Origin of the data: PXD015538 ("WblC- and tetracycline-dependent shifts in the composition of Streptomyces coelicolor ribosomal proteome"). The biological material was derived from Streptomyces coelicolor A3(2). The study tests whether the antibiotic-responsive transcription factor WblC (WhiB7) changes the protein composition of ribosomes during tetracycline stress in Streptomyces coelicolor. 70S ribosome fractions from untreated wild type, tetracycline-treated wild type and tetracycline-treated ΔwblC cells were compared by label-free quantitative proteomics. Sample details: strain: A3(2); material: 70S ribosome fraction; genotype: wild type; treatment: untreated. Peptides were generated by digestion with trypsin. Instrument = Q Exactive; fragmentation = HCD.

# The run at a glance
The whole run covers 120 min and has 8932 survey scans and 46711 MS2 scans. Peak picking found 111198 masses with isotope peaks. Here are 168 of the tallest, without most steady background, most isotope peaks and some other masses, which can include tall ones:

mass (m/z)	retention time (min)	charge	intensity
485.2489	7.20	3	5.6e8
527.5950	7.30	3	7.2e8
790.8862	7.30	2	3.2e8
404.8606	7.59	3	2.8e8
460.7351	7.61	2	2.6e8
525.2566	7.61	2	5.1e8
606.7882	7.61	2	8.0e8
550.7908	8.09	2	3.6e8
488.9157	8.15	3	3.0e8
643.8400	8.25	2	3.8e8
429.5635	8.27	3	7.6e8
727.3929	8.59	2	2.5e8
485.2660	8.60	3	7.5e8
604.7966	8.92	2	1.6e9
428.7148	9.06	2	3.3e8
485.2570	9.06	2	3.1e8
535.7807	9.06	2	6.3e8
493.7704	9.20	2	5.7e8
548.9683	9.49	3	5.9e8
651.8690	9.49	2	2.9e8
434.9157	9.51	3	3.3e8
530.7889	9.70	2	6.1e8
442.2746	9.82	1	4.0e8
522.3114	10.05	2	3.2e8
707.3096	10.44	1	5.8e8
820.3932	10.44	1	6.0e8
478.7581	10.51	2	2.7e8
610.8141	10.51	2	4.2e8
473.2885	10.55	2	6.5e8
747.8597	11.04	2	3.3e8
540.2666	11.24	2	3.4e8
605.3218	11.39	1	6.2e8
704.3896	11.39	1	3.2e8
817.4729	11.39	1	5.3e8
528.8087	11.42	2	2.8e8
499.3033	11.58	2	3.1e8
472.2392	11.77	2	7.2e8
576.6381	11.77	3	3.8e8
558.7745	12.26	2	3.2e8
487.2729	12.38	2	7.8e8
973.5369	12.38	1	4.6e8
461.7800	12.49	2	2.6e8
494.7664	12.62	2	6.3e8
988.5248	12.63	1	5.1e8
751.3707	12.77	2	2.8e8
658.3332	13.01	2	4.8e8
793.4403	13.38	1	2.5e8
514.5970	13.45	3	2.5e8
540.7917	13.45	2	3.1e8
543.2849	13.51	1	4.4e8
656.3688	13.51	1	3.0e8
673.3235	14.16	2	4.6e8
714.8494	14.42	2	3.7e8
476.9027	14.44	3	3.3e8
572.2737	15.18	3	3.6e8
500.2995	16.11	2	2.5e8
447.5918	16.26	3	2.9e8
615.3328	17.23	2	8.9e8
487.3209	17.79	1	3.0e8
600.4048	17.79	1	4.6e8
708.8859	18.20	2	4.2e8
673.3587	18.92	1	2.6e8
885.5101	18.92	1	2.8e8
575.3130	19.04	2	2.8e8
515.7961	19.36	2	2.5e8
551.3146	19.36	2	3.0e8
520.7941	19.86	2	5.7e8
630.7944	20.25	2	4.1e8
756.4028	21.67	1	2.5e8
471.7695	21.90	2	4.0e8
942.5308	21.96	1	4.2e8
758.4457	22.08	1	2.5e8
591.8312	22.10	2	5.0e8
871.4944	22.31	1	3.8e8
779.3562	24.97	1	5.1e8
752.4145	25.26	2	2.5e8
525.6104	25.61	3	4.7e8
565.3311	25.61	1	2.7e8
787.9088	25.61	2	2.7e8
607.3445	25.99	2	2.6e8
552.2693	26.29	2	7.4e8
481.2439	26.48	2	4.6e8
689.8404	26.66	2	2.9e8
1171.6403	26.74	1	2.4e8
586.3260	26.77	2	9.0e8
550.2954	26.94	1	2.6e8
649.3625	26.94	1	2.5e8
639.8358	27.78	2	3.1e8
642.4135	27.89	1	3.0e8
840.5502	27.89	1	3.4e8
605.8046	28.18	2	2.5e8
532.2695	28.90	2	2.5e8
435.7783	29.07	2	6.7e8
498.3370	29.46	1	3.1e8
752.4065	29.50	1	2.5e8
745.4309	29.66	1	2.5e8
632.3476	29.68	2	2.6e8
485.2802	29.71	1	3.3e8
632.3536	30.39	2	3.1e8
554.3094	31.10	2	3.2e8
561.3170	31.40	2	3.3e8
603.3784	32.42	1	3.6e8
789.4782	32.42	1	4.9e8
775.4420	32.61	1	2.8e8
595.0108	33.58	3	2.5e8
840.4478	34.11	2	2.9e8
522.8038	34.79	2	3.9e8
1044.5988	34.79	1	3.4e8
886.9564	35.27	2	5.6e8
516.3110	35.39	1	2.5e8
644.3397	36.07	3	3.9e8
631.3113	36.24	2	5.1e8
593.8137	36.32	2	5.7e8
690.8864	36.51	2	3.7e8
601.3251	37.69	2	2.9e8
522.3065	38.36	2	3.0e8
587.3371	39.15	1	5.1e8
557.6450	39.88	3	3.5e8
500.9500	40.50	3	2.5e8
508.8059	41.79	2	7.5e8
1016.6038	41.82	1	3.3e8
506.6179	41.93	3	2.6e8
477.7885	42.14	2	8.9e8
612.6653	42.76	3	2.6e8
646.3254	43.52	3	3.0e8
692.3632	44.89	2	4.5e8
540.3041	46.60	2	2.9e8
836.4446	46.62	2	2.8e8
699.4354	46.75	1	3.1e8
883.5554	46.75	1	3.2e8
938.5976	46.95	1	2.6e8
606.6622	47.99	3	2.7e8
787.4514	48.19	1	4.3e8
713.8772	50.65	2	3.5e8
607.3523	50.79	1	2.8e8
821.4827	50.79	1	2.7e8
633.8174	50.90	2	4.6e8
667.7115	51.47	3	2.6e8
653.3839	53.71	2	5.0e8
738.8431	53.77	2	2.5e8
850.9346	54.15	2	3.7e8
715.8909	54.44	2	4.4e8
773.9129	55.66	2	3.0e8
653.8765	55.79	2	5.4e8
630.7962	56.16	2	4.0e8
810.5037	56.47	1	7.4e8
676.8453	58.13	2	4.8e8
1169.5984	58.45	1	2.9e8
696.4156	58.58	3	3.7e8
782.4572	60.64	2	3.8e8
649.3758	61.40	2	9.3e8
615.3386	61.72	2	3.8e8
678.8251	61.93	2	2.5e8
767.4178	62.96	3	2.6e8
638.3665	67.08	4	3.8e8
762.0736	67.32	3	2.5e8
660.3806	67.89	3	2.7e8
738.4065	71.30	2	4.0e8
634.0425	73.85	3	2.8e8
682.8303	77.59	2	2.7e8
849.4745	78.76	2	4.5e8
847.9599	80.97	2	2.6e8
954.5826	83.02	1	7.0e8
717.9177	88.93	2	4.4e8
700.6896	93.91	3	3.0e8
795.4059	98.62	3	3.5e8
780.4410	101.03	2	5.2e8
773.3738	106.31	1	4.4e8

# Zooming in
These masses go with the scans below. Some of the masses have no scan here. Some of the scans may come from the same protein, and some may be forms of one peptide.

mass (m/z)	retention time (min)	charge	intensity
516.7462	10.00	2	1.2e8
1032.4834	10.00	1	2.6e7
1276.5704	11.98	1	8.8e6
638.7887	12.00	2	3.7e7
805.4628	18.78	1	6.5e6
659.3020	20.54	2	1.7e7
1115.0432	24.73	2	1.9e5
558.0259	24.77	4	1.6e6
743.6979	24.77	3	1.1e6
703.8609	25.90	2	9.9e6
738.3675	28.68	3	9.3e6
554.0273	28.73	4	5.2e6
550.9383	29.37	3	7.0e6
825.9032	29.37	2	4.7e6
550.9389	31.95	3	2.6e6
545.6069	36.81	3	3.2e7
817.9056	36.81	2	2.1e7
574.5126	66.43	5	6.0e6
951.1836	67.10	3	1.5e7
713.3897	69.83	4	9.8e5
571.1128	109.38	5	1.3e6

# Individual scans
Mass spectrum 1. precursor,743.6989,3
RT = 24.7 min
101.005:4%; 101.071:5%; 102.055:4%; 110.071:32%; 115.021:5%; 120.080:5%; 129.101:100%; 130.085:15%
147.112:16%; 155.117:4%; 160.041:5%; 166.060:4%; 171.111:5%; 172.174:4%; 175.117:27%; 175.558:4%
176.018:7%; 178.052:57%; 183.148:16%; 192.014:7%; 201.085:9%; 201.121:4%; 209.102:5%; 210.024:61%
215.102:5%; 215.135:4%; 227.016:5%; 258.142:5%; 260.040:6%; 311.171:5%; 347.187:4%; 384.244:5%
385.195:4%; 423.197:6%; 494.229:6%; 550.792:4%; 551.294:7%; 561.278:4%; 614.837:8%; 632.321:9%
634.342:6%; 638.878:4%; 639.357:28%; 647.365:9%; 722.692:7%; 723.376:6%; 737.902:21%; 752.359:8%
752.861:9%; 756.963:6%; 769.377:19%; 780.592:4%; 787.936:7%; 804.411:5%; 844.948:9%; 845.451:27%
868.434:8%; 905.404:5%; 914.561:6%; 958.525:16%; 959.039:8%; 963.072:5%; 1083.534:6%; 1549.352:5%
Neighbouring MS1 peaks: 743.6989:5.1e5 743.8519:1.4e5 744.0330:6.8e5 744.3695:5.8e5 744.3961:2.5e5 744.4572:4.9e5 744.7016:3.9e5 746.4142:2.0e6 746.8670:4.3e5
Fragment assignments:
y(1)-H2O+ 129.101
H immonium 110.071
y(7)+ 769.377
y(1)+ 147.112
y(1)-NH3+ 130.085
y(6)+ 632.321
y(7)-NH3+ 752.359
y(8)+ 868.434
y(15)-H2O++ 804.411
b(8)+ 905.404
Q immonium 101.071
y(2)-H2O+ 258.142
y(5)+ 561.278
y(7)++ 385.195
E immonium 102.055
y(3)+ 347.187
ID: M(+15.99)GNERVTTQNLTVHAVDAEK 0.90
Protein: Large ribosomal subunit protein uL3 (rplC, Q9L0E0)

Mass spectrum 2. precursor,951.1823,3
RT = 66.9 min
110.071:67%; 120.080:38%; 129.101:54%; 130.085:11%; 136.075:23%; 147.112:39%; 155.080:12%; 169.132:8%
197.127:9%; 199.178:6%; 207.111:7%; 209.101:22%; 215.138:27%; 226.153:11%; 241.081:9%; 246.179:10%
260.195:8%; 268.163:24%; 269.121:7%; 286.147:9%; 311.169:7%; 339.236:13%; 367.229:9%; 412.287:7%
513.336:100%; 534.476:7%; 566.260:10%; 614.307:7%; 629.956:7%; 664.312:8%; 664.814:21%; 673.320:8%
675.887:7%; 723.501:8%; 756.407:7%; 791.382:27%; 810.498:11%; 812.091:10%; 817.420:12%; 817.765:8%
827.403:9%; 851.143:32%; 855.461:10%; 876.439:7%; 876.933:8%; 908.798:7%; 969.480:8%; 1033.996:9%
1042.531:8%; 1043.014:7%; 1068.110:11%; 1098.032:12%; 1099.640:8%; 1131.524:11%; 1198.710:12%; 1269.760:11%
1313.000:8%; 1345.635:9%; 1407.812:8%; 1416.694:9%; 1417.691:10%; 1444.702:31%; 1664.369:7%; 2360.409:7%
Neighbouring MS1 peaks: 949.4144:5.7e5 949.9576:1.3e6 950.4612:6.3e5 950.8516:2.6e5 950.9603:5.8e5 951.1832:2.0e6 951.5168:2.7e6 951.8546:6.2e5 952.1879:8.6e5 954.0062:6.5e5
Fragment assignments:
H immonium 110.071
y(1)-H2O+ 129.101
y(1)+ 147.112
b(13)+ 1444.702
b(14)++ 791.382
b(12)-NH3++ 664.814
y(11)+ 1198.710
b(20)++ 1098.032
y(12)+ 1269.760
b(10)+ 1131.524
y(1)-NH3+ 130.085
b(10)++ 566.260
b(19)++ 1033.996
b(12)+ 1345.635
b(12)-H2O++ 664.312
b(16)++ isotope 876.933
b(12)++ 673.320
y(2)+ 260.195
b(18)++ 969.480
KGLL internal 412.287
b(16)++ 876.439
ID: MGNERVTTQNLTVHAVDAEKGLLLIK via the M+1 peak 0.90
Protein: Large ribosomal subunit protein uL3 (rplC, Q9L0E0)

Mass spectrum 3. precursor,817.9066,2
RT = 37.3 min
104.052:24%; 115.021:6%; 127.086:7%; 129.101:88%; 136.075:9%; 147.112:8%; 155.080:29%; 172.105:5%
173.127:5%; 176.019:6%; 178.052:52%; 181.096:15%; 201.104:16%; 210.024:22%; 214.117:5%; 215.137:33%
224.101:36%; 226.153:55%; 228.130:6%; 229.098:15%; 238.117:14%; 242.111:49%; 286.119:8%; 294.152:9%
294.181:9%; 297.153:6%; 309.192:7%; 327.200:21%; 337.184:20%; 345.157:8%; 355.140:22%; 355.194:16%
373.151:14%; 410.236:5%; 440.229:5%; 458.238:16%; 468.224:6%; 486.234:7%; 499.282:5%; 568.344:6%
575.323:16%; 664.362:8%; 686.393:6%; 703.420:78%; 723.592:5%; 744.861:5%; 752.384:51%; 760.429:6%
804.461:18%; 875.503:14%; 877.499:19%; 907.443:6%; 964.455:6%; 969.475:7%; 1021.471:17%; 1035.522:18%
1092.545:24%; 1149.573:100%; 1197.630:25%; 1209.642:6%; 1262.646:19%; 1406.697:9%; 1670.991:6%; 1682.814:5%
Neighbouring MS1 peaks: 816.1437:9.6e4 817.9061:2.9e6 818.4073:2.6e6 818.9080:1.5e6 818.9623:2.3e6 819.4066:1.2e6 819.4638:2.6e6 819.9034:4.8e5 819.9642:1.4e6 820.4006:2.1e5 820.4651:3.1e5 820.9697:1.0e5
Fragment assignments:
y(11)+ 1149.573
y(1)-H2O+ 129.101
y(6)+ 703.420
y(15)++ 752.384
PGS internal 242.111
PGS-H2O internal 224.101
PG internal 155.080
y(10)+ 1092.545
M immonium 104.052
b(4)-H2O+ 355.140
y(12)+ 1262.646
y(7)+ 804.461
y(9)+ 1035.522
a(2)+ 201.104
a(5)+ 458.238
PGSI internal 355.194
b(2)+ 229.098
y(8)+ 875.503
b(4)+ 373.151
y(2)+ 294.181
y(14)+ 1406.697
y(1)+ 147.112
a(4)+ 345.157
b(3)+ 286.119
PG-CO internal 127.086
b(5)+ 486.234
b(5)-H2O+ 468.224
y(6)-NH3+ 686.393
IGG internal 228.130
b(15)++ 744.861
ID: MPGSIGGC(+57.02)ATPGRVFK 0.99
Protein: Large ribosomal subunit protein uL3 (rplC, Q9L0E0)

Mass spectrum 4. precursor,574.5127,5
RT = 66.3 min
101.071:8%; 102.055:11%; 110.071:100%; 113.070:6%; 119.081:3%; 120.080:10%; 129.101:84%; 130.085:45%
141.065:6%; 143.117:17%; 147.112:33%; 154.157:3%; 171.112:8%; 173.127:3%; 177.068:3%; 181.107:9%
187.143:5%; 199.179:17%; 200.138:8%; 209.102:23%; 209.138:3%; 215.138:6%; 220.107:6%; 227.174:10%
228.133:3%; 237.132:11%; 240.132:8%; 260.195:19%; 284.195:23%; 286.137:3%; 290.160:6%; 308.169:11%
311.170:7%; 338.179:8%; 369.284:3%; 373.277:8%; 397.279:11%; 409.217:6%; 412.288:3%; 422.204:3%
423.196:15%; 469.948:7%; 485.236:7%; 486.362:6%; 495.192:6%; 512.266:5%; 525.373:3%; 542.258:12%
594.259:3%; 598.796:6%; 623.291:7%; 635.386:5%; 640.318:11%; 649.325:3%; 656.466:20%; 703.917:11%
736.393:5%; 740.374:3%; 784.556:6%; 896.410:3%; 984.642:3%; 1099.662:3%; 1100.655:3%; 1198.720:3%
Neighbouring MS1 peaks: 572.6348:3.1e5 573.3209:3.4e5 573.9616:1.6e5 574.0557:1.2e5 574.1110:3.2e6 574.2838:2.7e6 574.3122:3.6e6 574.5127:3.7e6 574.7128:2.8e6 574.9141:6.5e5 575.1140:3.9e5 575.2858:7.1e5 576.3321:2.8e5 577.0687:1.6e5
Fragment assignments:
H immonium 110.071
y(1)-H2O+ 129.101
y(1)-NH3+ 130.085
y(1)+ 147.112
GLL internal 284.195
y(6)+ 656.466
y(2)+ 260.195
HAVD internal 423.196
VHA internal 308.169
GLLL internal 397.279
E immonium 102.055
y(13)++ 703.917
Q immonium 101.071
TVH internal 338.179
y(3)+ 373.277
y(4)+ 486.362
y(7)+ 784.556
TVHA internal 409.217
b(2)-CH4SO+ 141.065
y(12)++ 635.386
y(3)++ 187.143
AVD internal 286.137
KGLL internal 412.288
y(9)+ 984.642
y(11)+ 1198.720
y(10)+ 1099.662
a(2)+ 177.068
ID: M(+15.99)GNERVTTQNLTVHAVDAEKGLLLIK via the M+2 peak 0.85
Protein: Large ribosomal subunit protein uL3 (rplC, Q9L0E0)

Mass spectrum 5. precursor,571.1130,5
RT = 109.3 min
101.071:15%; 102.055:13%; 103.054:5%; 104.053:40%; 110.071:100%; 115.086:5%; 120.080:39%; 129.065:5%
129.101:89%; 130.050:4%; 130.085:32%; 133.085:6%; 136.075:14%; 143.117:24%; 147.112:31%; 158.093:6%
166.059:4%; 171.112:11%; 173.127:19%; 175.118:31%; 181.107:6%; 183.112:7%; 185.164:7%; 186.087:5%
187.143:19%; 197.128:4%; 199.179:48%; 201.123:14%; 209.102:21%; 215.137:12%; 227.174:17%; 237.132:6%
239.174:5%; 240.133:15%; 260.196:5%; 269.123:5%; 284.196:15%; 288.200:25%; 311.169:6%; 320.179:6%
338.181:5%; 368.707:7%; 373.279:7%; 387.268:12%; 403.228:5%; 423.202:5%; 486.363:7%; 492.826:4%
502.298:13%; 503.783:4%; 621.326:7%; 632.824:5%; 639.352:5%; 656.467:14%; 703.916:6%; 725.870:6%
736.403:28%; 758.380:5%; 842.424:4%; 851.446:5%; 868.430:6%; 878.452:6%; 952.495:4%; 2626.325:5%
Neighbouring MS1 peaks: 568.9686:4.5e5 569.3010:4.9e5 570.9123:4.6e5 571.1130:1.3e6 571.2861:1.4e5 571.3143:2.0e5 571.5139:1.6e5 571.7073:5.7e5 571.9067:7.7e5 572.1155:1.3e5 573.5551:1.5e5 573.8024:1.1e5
Fragment assignments:
H immonium 110.071
y(1)-H2O+ 129.101
M immonium 104.053
y(1)-NH3+ 130.085
y(1)+ 147.112
y(3)++ 187.143
GLL internal 284.196
Q immonium 101.071
y(6)+ 656.467
E immonium 102.055
y(3)+ 373.279
y(4)+ 486.363
y(13)++ 703.916
TVH internal 338.181
y(2)+ 260.196
y(9)++ 492.826
ID: MGNERVTTQNLTVHAVDAEKGLLLIK via the M+1 peak 0.85
Protein: Large ribosomal subunit protein uL3 (rplC, Q9L0E0)

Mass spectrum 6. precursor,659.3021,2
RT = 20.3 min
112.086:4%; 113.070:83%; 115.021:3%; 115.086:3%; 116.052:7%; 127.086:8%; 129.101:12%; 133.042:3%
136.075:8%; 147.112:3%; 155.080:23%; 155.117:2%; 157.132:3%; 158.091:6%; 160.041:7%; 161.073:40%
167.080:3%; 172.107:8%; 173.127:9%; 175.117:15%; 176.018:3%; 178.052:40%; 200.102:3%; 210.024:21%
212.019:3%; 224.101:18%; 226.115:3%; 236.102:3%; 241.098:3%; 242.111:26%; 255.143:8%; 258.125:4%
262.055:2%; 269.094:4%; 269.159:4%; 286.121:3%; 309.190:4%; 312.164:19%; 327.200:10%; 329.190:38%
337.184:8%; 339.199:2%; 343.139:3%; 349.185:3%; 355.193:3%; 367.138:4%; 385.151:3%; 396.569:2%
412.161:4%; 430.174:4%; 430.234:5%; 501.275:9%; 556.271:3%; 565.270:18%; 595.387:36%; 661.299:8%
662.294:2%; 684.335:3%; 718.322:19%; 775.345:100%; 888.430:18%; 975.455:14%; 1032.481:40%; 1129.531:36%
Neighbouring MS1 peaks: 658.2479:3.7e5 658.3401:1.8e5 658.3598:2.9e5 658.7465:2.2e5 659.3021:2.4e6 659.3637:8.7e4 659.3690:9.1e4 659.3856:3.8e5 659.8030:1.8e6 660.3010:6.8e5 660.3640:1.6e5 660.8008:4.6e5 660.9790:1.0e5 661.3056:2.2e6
Fragment assignments:
y(8)+ 775.345
a(1)+ 161.073
y(11)+ 1032.481
y(3)+ 329.190
y(12)+ 1129.531
PGS internal 242.111
PG internal 155.080
y(3)-NH3+ 312.164
y(7)+ 718.322
y(9)+ 888.430
y(12)++ 565.270
PGS-H2O internal 224.101
y(1)+ 175.117
y(10)+ 975.455
y(5)+ 501.275
y(6)+ 661.299
PG-CO internal 127.086
y(1)-NH3+ 158.091
y(4)+ 430.234
b(4)-H2O+ 412.161
R-NH3 immonium 112.086
a(2)+ 258.125
b(4)+ 430.174
PGSI internal 355.193
b(3)+ 343.139
b(2)+ 286.121
C(cam) immonium 133.042
y(12)-H2O++ 556.271
ID: (+57.02)-MPGSIGGC(+57.02)ATPGR 0.75 or M(+57.02)PGSIGGC(+57.02)ATPGR 0.15
Protein: Large ribosomal subunit protein uL3 (rplC, Q9L0E0)

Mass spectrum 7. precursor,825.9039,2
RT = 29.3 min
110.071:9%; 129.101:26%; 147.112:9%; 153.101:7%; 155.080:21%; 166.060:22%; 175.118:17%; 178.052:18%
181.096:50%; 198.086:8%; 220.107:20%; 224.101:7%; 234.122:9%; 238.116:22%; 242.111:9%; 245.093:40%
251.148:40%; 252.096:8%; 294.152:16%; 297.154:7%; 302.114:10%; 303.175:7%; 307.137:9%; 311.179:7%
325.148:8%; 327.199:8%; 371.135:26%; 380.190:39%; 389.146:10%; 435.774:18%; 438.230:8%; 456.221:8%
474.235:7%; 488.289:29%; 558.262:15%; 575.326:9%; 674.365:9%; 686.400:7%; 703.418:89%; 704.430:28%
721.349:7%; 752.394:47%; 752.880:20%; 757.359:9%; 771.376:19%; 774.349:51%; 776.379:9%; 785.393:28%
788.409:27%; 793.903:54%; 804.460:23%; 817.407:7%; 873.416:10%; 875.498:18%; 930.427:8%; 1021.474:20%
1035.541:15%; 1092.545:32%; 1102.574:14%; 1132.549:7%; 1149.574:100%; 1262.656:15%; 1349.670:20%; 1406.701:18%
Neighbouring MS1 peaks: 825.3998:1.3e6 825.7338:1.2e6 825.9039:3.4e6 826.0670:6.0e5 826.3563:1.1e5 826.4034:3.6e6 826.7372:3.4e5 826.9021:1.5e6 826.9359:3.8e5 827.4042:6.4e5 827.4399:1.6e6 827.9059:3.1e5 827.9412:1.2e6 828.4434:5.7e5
Relative to scan 3, this peptide measures about 15.99 Da heavier. Recurring here: that scan's y(6)+, y(7)+, y(8)+, y(9)+, y(10)+, y(11)+, y(12)+ and y(14)+. Shifted by that mass: scan 3's b(2)+ to 245.093, b(3)+ to 302.114, b(4)+ to 389.146.
Fragment assignments:
y(11)+ 1149.574
y(6)+ 703.418
precursor-CH4SO++ 793.903
b(2)-CH4SO+ 181.096
b(2)+ 245.093
y(10)+ 1092.545
y(1)-H2O+ 129.101
b(4)-H2O+ 371.135
y(7)+ 804.460
b(3)-CH4SO+ 238.116
y(14)+ 1406.701
y(8)+ 875.498
y(12)+ 1262.656
y(9)+ 1035.541
b(4)+ 389.146
b(3)+ 302.114
y(1)+ 147.112
PGS internal 242.111
b(4)-CH4SO+ 325.148
b(5)-CH4SO+ 438.230
y(11)-NH3+ 1132.549
PGR internal 311.179
y(6)-NH3+ 686.400
PGS-H2O internal 224.101
ID: M(+15.99)PGSIGGC(+57.02)ATPGRVFK 0.99
Protein: Large ribosomal subunit protein uL3 (rplC, Q9L0E0)

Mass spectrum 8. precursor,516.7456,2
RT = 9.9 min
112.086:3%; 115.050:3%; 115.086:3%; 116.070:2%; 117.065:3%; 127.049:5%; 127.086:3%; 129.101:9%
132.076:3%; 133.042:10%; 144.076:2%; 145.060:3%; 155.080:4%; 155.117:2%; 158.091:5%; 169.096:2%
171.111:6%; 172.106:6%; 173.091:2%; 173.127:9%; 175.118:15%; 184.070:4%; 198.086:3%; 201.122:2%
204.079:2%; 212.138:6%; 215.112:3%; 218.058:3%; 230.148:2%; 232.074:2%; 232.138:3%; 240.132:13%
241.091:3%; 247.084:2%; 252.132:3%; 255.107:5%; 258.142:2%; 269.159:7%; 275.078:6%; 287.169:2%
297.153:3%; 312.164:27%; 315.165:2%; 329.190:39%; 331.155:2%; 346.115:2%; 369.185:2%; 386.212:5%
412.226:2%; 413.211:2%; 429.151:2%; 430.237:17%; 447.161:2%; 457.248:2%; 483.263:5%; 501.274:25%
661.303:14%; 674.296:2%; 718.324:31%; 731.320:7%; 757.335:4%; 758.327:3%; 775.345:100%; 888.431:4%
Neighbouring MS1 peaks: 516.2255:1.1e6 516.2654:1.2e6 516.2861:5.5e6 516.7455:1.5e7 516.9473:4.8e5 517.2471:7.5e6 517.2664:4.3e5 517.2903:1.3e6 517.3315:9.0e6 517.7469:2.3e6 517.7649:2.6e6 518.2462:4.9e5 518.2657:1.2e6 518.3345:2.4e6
Fragment assignments:
y(8)+ 775.345
y(3)+ 329.190
y(7)+ 718.324
y(3)-NH3+ 312.164
y(5)+ 501.274
y(4)+ 430.237
y(1)+ 175.118
y(6)+ 661.303
b(3)-H2O+ 240.132
C(cam) immonium 133.042
SI-CO internal 173.127
GGC(+57.02) internal 275.078
IG internal 171.111
y(1)-NH3+ 158.091
y(5)-H2O+ 483.263
b(2)-H2O+ 127.049
PG internal 155.080
y(8)-H2O+ 757.335
y(9)+ 888.431
y(2)-NH3+ 215.112
GG internal 115.050
b(2)+ 145.060
y(2)+ 232.138
PG-CO internal 127.086
a(2)+ 117.065
GC(+57.02) internal 218.058
b(4)-H2O+ 297.153
R-NH3 immonium 112.086
b(4)+ 315.165
AT internal 173.091
GGC(+57.02)A internal 346.115
b(3)+ 258.142
y(4)-H2O+ 412.226
C(+57.02)A-CO internal 204.079
y(6)++ 331.155
SI internal 201.122
C(+57.02)A internal 232.074
y(4)-NH3+ 413.211
a(4)+ 287.169
a(3)+ 230.148
ID: GSIGGC(+57.02)ATPGR 0.99
Protein: Large ribosomal subunit protein uL3 (rplC, Q9L0E0)

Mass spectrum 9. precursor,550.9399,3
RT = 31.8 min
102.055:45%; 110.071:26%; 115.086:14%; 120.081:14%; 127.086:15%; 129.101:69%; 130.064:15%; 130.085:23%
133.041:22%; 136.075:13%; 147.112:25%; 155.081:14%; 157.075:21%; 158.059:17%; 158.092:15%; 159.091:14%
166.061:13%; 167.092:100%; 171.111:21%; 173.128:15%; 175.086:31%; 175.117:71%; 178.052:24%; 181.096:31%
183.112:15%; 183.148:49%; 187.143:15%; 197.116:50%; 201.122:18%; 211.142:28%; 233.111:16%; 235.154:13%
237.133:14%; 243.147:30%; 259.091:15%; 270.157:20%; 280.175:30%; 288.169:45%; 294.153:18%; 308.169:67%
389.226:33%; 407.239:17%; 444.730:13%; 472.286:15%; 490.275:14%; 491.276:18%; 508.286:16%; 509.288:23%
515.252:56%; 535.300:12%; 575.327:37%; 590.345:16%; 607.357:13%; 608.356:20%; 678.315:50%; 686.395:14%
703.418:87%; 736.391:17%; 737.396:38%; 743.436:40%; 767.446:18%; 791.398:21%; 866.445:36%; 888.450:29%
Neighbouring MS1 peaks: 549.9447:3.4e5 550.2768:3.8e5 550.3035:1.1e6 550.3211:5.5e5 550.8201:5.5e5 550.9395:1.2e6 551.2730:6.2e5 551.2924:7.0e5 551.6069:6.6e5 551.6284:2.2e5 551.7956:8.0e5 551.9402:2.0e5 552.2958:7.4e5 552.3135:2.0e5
Fragment assignments:
y(6)+ 703.418
y(1)-H2O+ 129.101
b(2)-CH4SO+ 181.096
y(1)+ 147.112
y(1)-NH3+ 130.085
C(cam) immonium 133.041
y(6)-NH3+ 686.395
F immonium 120.081
ID: M(+15.99)PGSIGGC(+57.02)ATPGRVFK 0.60
Protein: Large ribosomal subunit protein uL3 (rplC, Q9L0E0), if the peptide is right

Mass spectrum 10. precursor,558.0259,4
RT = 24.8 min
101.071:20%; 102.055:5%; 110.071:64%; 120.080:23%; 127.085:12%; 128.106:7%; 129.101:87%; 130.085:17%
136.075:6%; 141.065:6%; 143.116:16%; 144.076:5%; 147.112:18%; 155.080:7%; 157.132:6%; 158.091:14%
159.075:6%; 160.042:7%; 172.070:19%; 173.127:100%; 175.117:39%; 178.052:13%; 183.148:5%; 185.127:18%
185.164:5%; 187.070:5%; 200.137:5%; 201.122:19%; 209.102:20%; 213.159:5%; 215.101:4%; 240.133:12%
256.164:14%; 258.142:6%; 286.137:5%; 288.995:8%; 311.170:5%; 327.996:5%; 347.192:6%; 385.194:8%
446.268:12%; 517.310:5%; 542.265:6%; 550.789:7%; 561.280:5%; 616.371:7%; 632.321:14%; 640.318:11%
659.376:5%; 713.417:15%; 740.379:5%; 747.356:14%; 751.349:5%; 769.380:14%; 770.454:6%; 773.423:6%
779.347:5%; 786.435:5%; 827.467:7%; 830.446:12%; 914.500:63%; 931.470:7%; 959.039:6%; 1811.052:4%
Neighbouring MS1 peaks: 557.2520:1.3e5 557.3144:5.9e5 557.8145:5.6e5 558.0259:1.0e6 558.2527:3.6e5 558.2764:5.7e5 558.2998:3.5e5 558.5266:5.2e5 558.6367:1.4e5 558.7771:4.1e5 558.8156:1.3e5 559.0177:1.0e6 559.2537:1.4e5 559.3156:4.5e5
Same neutral mass as scan 1, at another charge and at about the same time. The peaks in common include that scan's y(1)+, y(3)+, y(5)+, y(6)+, y(7)+ and y(7)++.
Fragment assignments:
y(1)-H2O+ 129.101
H immonium 110.071
Q immonium 101.071
y(1)+ 147.112
y(1)-NH3+ 130.085
y(7)+ 769.380
y(6)+ 632.321
y(7)++ 385.194
b(2)-CH4SO+ 141.065
y(2)-H2O+ 258.142
y(3)+ 347.192
E immonium 102.055
y(5)+ 561.280
ID: M(+15.99)GNERVTTQNLTVHAVDAEK 0.90
Protein: Large ribosomal subunit protein uL3 (rplC, Q9L0E0)

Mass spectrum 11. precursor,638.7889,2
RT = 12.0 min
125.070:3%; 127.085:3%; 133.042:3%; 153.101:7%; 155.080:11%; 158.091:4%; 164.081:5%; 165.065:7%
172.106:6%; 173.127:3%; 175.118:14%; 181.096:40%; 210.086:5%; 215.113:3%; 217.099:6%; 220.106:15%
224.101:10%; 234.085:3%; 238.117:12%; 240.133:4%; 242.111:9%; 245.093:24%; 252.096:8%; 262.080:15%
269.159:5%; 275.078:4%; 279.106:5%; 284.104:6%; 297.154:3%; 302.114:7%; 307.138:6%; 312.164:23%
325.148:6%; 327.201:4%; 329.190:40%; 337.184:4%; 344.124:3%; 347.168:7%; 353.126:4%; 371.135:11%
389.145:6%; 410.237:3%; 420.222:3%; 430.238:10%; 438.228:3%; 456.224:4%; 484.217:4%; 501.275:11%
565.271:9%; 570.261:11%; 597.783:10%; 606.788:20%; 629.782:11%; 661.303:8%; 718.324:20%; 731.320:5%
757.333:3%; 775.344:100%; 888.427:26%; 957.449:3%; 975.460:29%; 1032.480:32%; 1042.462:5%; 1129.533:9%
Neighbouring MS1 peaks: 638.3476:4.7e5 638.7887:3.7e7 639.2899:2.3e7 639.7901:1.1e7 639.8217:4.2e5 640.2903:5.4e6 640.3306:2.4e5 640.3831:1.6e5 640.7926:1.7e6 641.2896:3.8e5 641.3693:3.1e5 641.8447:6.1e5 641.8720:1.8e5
Against scan 7, this peptide measures about 374.23 Da lighter. Recurring here: that scan's b(2)+, b(3)+ and b(4)+. Moved by the same mass: that scan's y(6)+ to 329.190 (y(3)+ here), y(7)+ to 430.238 (y(4)+ here), y(8)+ to 501.275 (y(5)+ here), y(9)+ to 661.303 (y(6)+ here), y(10)+ to 718.324 (y(7)+ here).
Fragment assignments:
y(8)+ 775.344
y(3)+ 329.190
b(2)-CH4SO+ 181.096
y(11)+ 1032.480
y(10)+ 975.460
y(9)+ 888.427
b(2)+ 245.093
y(3)-NH3+ 312.164
y(7)+ 718.324
precursor-CH4SO++ 606.788
y(1)+ 175.118
b(3)-CH4SO+ 238.117
y(5)+ 501.275
PG internal 155.080
b(4)-H2O+ 371.135
precursor-H2O++ 629.782
PGS-H2O internal 224.101
y(4)+ 430.238
y(12)++ 565.271
PGS internal 242.111
y(12)+ 1129.533
y(6)+ 661.303
b(3)+ 302.114
b(4)-CH4SO+ 325.148
b(3)-H2O+ 284.104
a(2)+ 217.099
b(4)+ 389.145
y(1)-NH3+ 158.091
b(5)-H2O+ 484.217
GGC(+57.02) internal 275.078
C(cam) immonium 133.042
y(8)-H2O+ 757.333
PG-CO internal 127.085
b(5)-CH4SO+ 438.228
y(2)-NH3+ 215.113
y(10)-H2O+ 957.449
ID: M(+15.99)PGSIGGC(+57.02)ATPGR 0.99
Protein: Large ribosomal subunit protein uL3 (rplC, Q9L0E0)

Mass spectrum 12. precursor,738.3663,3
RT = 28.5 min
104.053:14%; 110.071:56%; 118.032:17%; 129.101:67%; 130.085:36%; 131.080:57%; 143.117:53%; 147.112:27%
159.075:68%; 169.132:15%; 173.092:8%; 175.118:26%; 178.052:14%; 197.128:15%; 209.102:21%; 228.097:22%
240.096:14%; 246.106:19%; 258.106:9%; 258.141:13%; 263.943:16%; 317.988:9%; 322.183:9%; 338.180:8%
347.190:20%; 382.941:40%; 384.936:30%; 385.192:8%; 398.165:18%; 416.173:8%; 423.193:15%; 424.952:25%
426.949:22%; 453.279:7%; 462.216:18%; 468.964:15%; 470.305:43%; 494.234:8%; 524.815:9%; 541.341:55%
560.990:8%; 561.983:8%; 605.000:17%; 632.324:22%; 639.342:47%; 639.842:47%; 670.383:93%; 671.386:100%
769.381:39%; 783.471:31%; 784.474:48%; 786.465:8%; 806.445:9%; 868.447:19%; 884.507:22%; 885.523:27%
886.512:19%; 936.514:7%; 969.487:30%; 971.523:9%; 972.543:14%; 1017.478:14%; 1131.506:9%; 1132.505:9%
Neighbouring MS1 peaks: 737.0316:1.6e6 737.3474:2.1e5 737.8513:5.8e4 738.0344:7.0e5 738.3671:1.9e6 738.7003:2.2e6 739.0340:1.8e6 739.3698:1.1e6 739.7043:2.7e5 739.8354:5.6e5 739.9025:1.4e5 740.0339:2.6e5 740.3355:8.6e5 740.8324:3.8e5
Relative to scan 10, the neutral mass is about 16.00 Da lighter. The peaks in common include scan 10's y(1)+, y(3)+, y(6)+, y(7)+ and y(7)++.
Fragment assignments:
y(1)-H2O+ 129.101
H immonium 110.071
y(7)+ 769.381
y(1)-NH3+ 130.085
y(9)+ 969.487
y(1)+ 147.112
y(6)+ 632.324
y(3)+ 347.190
y(8)+ 868.447
y(4)+ 462.216
HAVD internal 423.193
M immonium 104.053
b(9)+ 1017.478
y(2)-H2O+ 258.141
b(10)+ isotope 1132.505
b(10)+ 1131.506
TVH internal 338.180
y(7)++ 385.192
ID: MGNERVTTQNLTVHAVDAEK 0.90
Protein: Large ribosomal subunit protein uL3 (rplC, Q9L0E0)

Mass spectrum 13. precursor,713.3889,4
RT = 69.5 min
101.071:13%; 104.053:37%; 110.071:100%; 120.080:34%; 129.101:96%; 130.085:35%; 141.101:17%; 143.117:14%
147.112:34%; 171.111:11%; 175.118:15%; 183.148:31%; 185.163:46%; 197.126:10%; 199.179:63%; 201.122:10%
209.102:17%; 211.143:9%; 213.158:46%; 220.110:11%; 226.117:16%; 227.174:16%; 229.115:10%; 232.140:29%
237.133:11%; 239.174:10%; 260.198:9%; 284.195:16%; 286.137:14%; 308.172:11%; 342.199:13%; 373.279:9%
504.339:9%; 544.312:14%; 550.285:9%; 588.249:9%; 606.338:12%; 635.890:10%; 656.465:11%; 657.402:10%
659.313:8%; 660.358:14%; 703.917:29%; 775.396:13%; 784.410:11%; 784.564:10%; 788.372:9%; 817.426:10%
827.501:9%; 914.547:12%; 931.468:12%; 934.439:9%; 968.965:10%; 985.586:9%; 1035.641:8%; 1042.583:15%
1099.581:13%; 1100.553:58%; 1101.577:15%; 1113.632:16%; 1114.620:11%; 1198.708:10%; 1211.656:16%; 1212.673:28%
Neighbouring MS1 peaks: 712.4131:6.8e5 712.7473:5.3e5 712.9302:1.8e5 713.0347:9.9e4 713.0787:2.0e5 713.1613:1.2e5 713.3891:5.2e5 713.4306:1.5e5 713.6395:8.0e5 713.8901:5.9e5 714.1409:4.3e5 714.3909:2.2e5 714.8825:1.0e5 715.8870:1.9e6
Fragment assignments:
H immonium 110.071
y(1)-H2O+ 129.101
M immonium 104.053
y(1)-NH3+ 130.085
y(1)+ 147.112
y(13)++ 703.917
GLL internal 284.195
AVD internal 286.137
Q immonium 101.071
y(6)+ 656.465
VHA internal 308.172
y(7)+ 784.564
y(3)+ 373.279
b(5)+ 588.249
y(2)+ 260.198
b(7)+ 788.372
ID: MGNERVTTQNLTVHAVDAEKGLLLIK 0.90
Protein: Large ribosomal subunit protein uL3 (rplC, Q9L0E0)

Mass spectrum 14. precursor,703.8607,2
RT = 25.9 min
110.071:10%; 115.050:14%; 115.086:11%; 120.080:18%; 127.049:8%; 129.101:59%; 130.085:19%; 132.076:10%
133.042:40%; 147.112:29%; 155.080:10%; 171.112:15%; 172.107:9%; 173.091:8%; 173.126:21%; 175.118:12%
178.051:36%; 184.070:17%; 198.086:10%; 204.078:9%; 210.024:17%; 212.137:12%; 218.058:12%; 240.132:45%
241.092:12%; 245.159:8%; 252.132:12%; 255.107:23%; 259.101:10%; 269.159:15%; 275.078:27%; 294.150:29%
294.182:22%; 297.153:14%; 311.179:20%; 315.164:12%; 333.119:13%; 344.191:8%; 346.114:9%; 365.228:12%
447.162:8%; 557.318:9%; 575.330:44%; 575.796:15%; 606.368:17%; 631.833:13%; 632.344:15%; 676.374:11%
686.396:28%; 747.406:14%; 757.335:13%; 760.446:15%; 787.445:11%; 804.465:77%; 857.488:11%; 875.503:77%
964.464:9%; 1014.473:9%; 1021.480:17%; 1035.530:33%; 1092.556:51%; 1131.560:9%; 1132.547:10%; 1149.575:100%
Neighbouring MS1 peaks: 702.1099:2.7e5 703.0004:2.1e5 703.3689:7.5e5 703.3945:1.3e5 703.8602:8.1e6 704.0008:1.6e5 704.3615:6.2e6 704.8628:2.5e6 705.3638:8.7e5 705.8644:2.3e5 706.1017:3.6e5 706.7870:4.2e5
Against scan 3, the neutral mass is about 228.09 Da lighter. The peaks in common include scan 3's y(1)+, y(2)+, y(7)+, y(8)+, y(9)+, y(10)+ and y(11)+.
Fragment assignments:
y(11)+ 1149.575
y(7)+ 804.465
y(8)+ 875.503
y(1)-H2O+ 129.101
y(10)+ 1092.556
b(3)-H2O+ 240.132
C(cam) immonium 133.042
y(9)+ 1035.530
y(1)+ 147.112
y(6)-NH3+ 686.396
GGC(+57.02) internal 275.078
y(2)+ 294.182
PGR internal 311.179
y(1)-NH3+ 130.085
F immonium 120.080
y(5)+ 606.368
IG internal 171.112
b(4)-H2O+ 297.153
GG internal 115.050
y(12)++ 631.833
C(+57.02)AT internal 333.119
GC(+57.02) internal 218.058
b(4)+ 315.164
y(7)-NH3+ 787.445
y(8)-H2O+ 857.488
PG internal 155.080
y(11)-NH3+ 1132.547
GGC(+57.02)A internal 346.114
y(11)-H2O+ 1131.560
b(11)+ 1014.473
PGRVF internal 557.318
b(2)-H2O+ 127.049
AT internal 173.091
ID: GSIGGC(+57.02)ATPGRVFK 0.99
Protein: Large ribosomal subunit protein uL3 (rplC, Q9L0E0)

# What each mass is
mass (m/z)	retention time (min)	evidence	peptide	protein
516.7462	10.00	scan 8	GSIGGC(+57.02)ATPGR	rplC
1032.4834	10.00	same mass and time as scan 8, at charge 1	GSIGGC(+57.02)ATPGR	rplC
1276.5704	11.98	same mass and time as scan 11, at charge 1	M(+15.99)PGSIGGC(+57.02)ATPGR	rplC
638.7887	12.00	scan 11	M(+15.99)PGSIGGC(+57.02)ATPGR	rplC
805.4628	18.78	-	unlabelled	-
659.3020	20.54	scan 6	(+57.02)-MPGSIGGC(+57.02)ATPGR (site uncertain)	rplC
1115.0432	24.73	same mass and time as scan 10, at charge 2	M(+15.99)GNERVTTQNLTVHAVDAEK	rplC
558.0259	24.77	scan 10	M(+15.99)GNERVTTQNLTVHAVDAEK	rplC
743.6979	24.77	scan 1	M(+15.99)GNERVTTQNLTVHAVDAEK	rplC
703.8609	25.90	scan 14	GSIGGC(+57.02)ATPGRVFK	rplC
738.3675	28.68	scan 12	MGNERVTTQNLTVHAVDAEK	rplC
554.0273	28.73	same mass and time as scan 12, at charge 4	MGNERVTTQNLTVHAVDAEK	rplC
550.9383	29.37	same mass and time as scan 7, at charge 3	M(+15.99)PGSIGGC(+57.02)ATPGRVFK	rplC
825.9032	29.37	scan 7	M(+15.99)PGSIGGC(+57.02)ATPGRVFK	rplC
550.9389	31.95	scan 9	M(+15.99)PGSIGGC(+57.02)ATPGRVFK (uncertain)	rplC, if the peptide is right
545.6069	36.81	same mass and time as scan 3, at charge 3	MPGSIGGC(+57.02)ATPGRVFK	rplC
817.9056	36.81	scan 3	MPGSIGGC(+57.02)ATPGRVFK	rplC
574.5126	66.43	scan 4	M(+15.99)GNERVTTQNLTVHAVDAEKGLLLIK via the M+2 peak	rplC
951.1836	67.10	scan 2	MGNERVTTQNLTVHAVDAEKGLLLIK via the M+1 peak	rplC
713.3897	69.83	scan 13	MGNERVTTQNLTVHAVDAEKGLLLIK	rplC
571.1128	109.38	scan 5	MGNERVTTQNLTVHAVDAEKGLLLIK via the M+1 peak	rplC

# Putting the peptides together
- Scans 1, 2, 3, 4, 5, 6, 7, 8, 10, 11, 12, 13 and 14: 6 peptides of Large ribosomal subunit protein uL3 (rplC, Q9L0E0). These scans cover residues 146-161 and 169-194 of its 214 residues. Scan 9 may belong here too.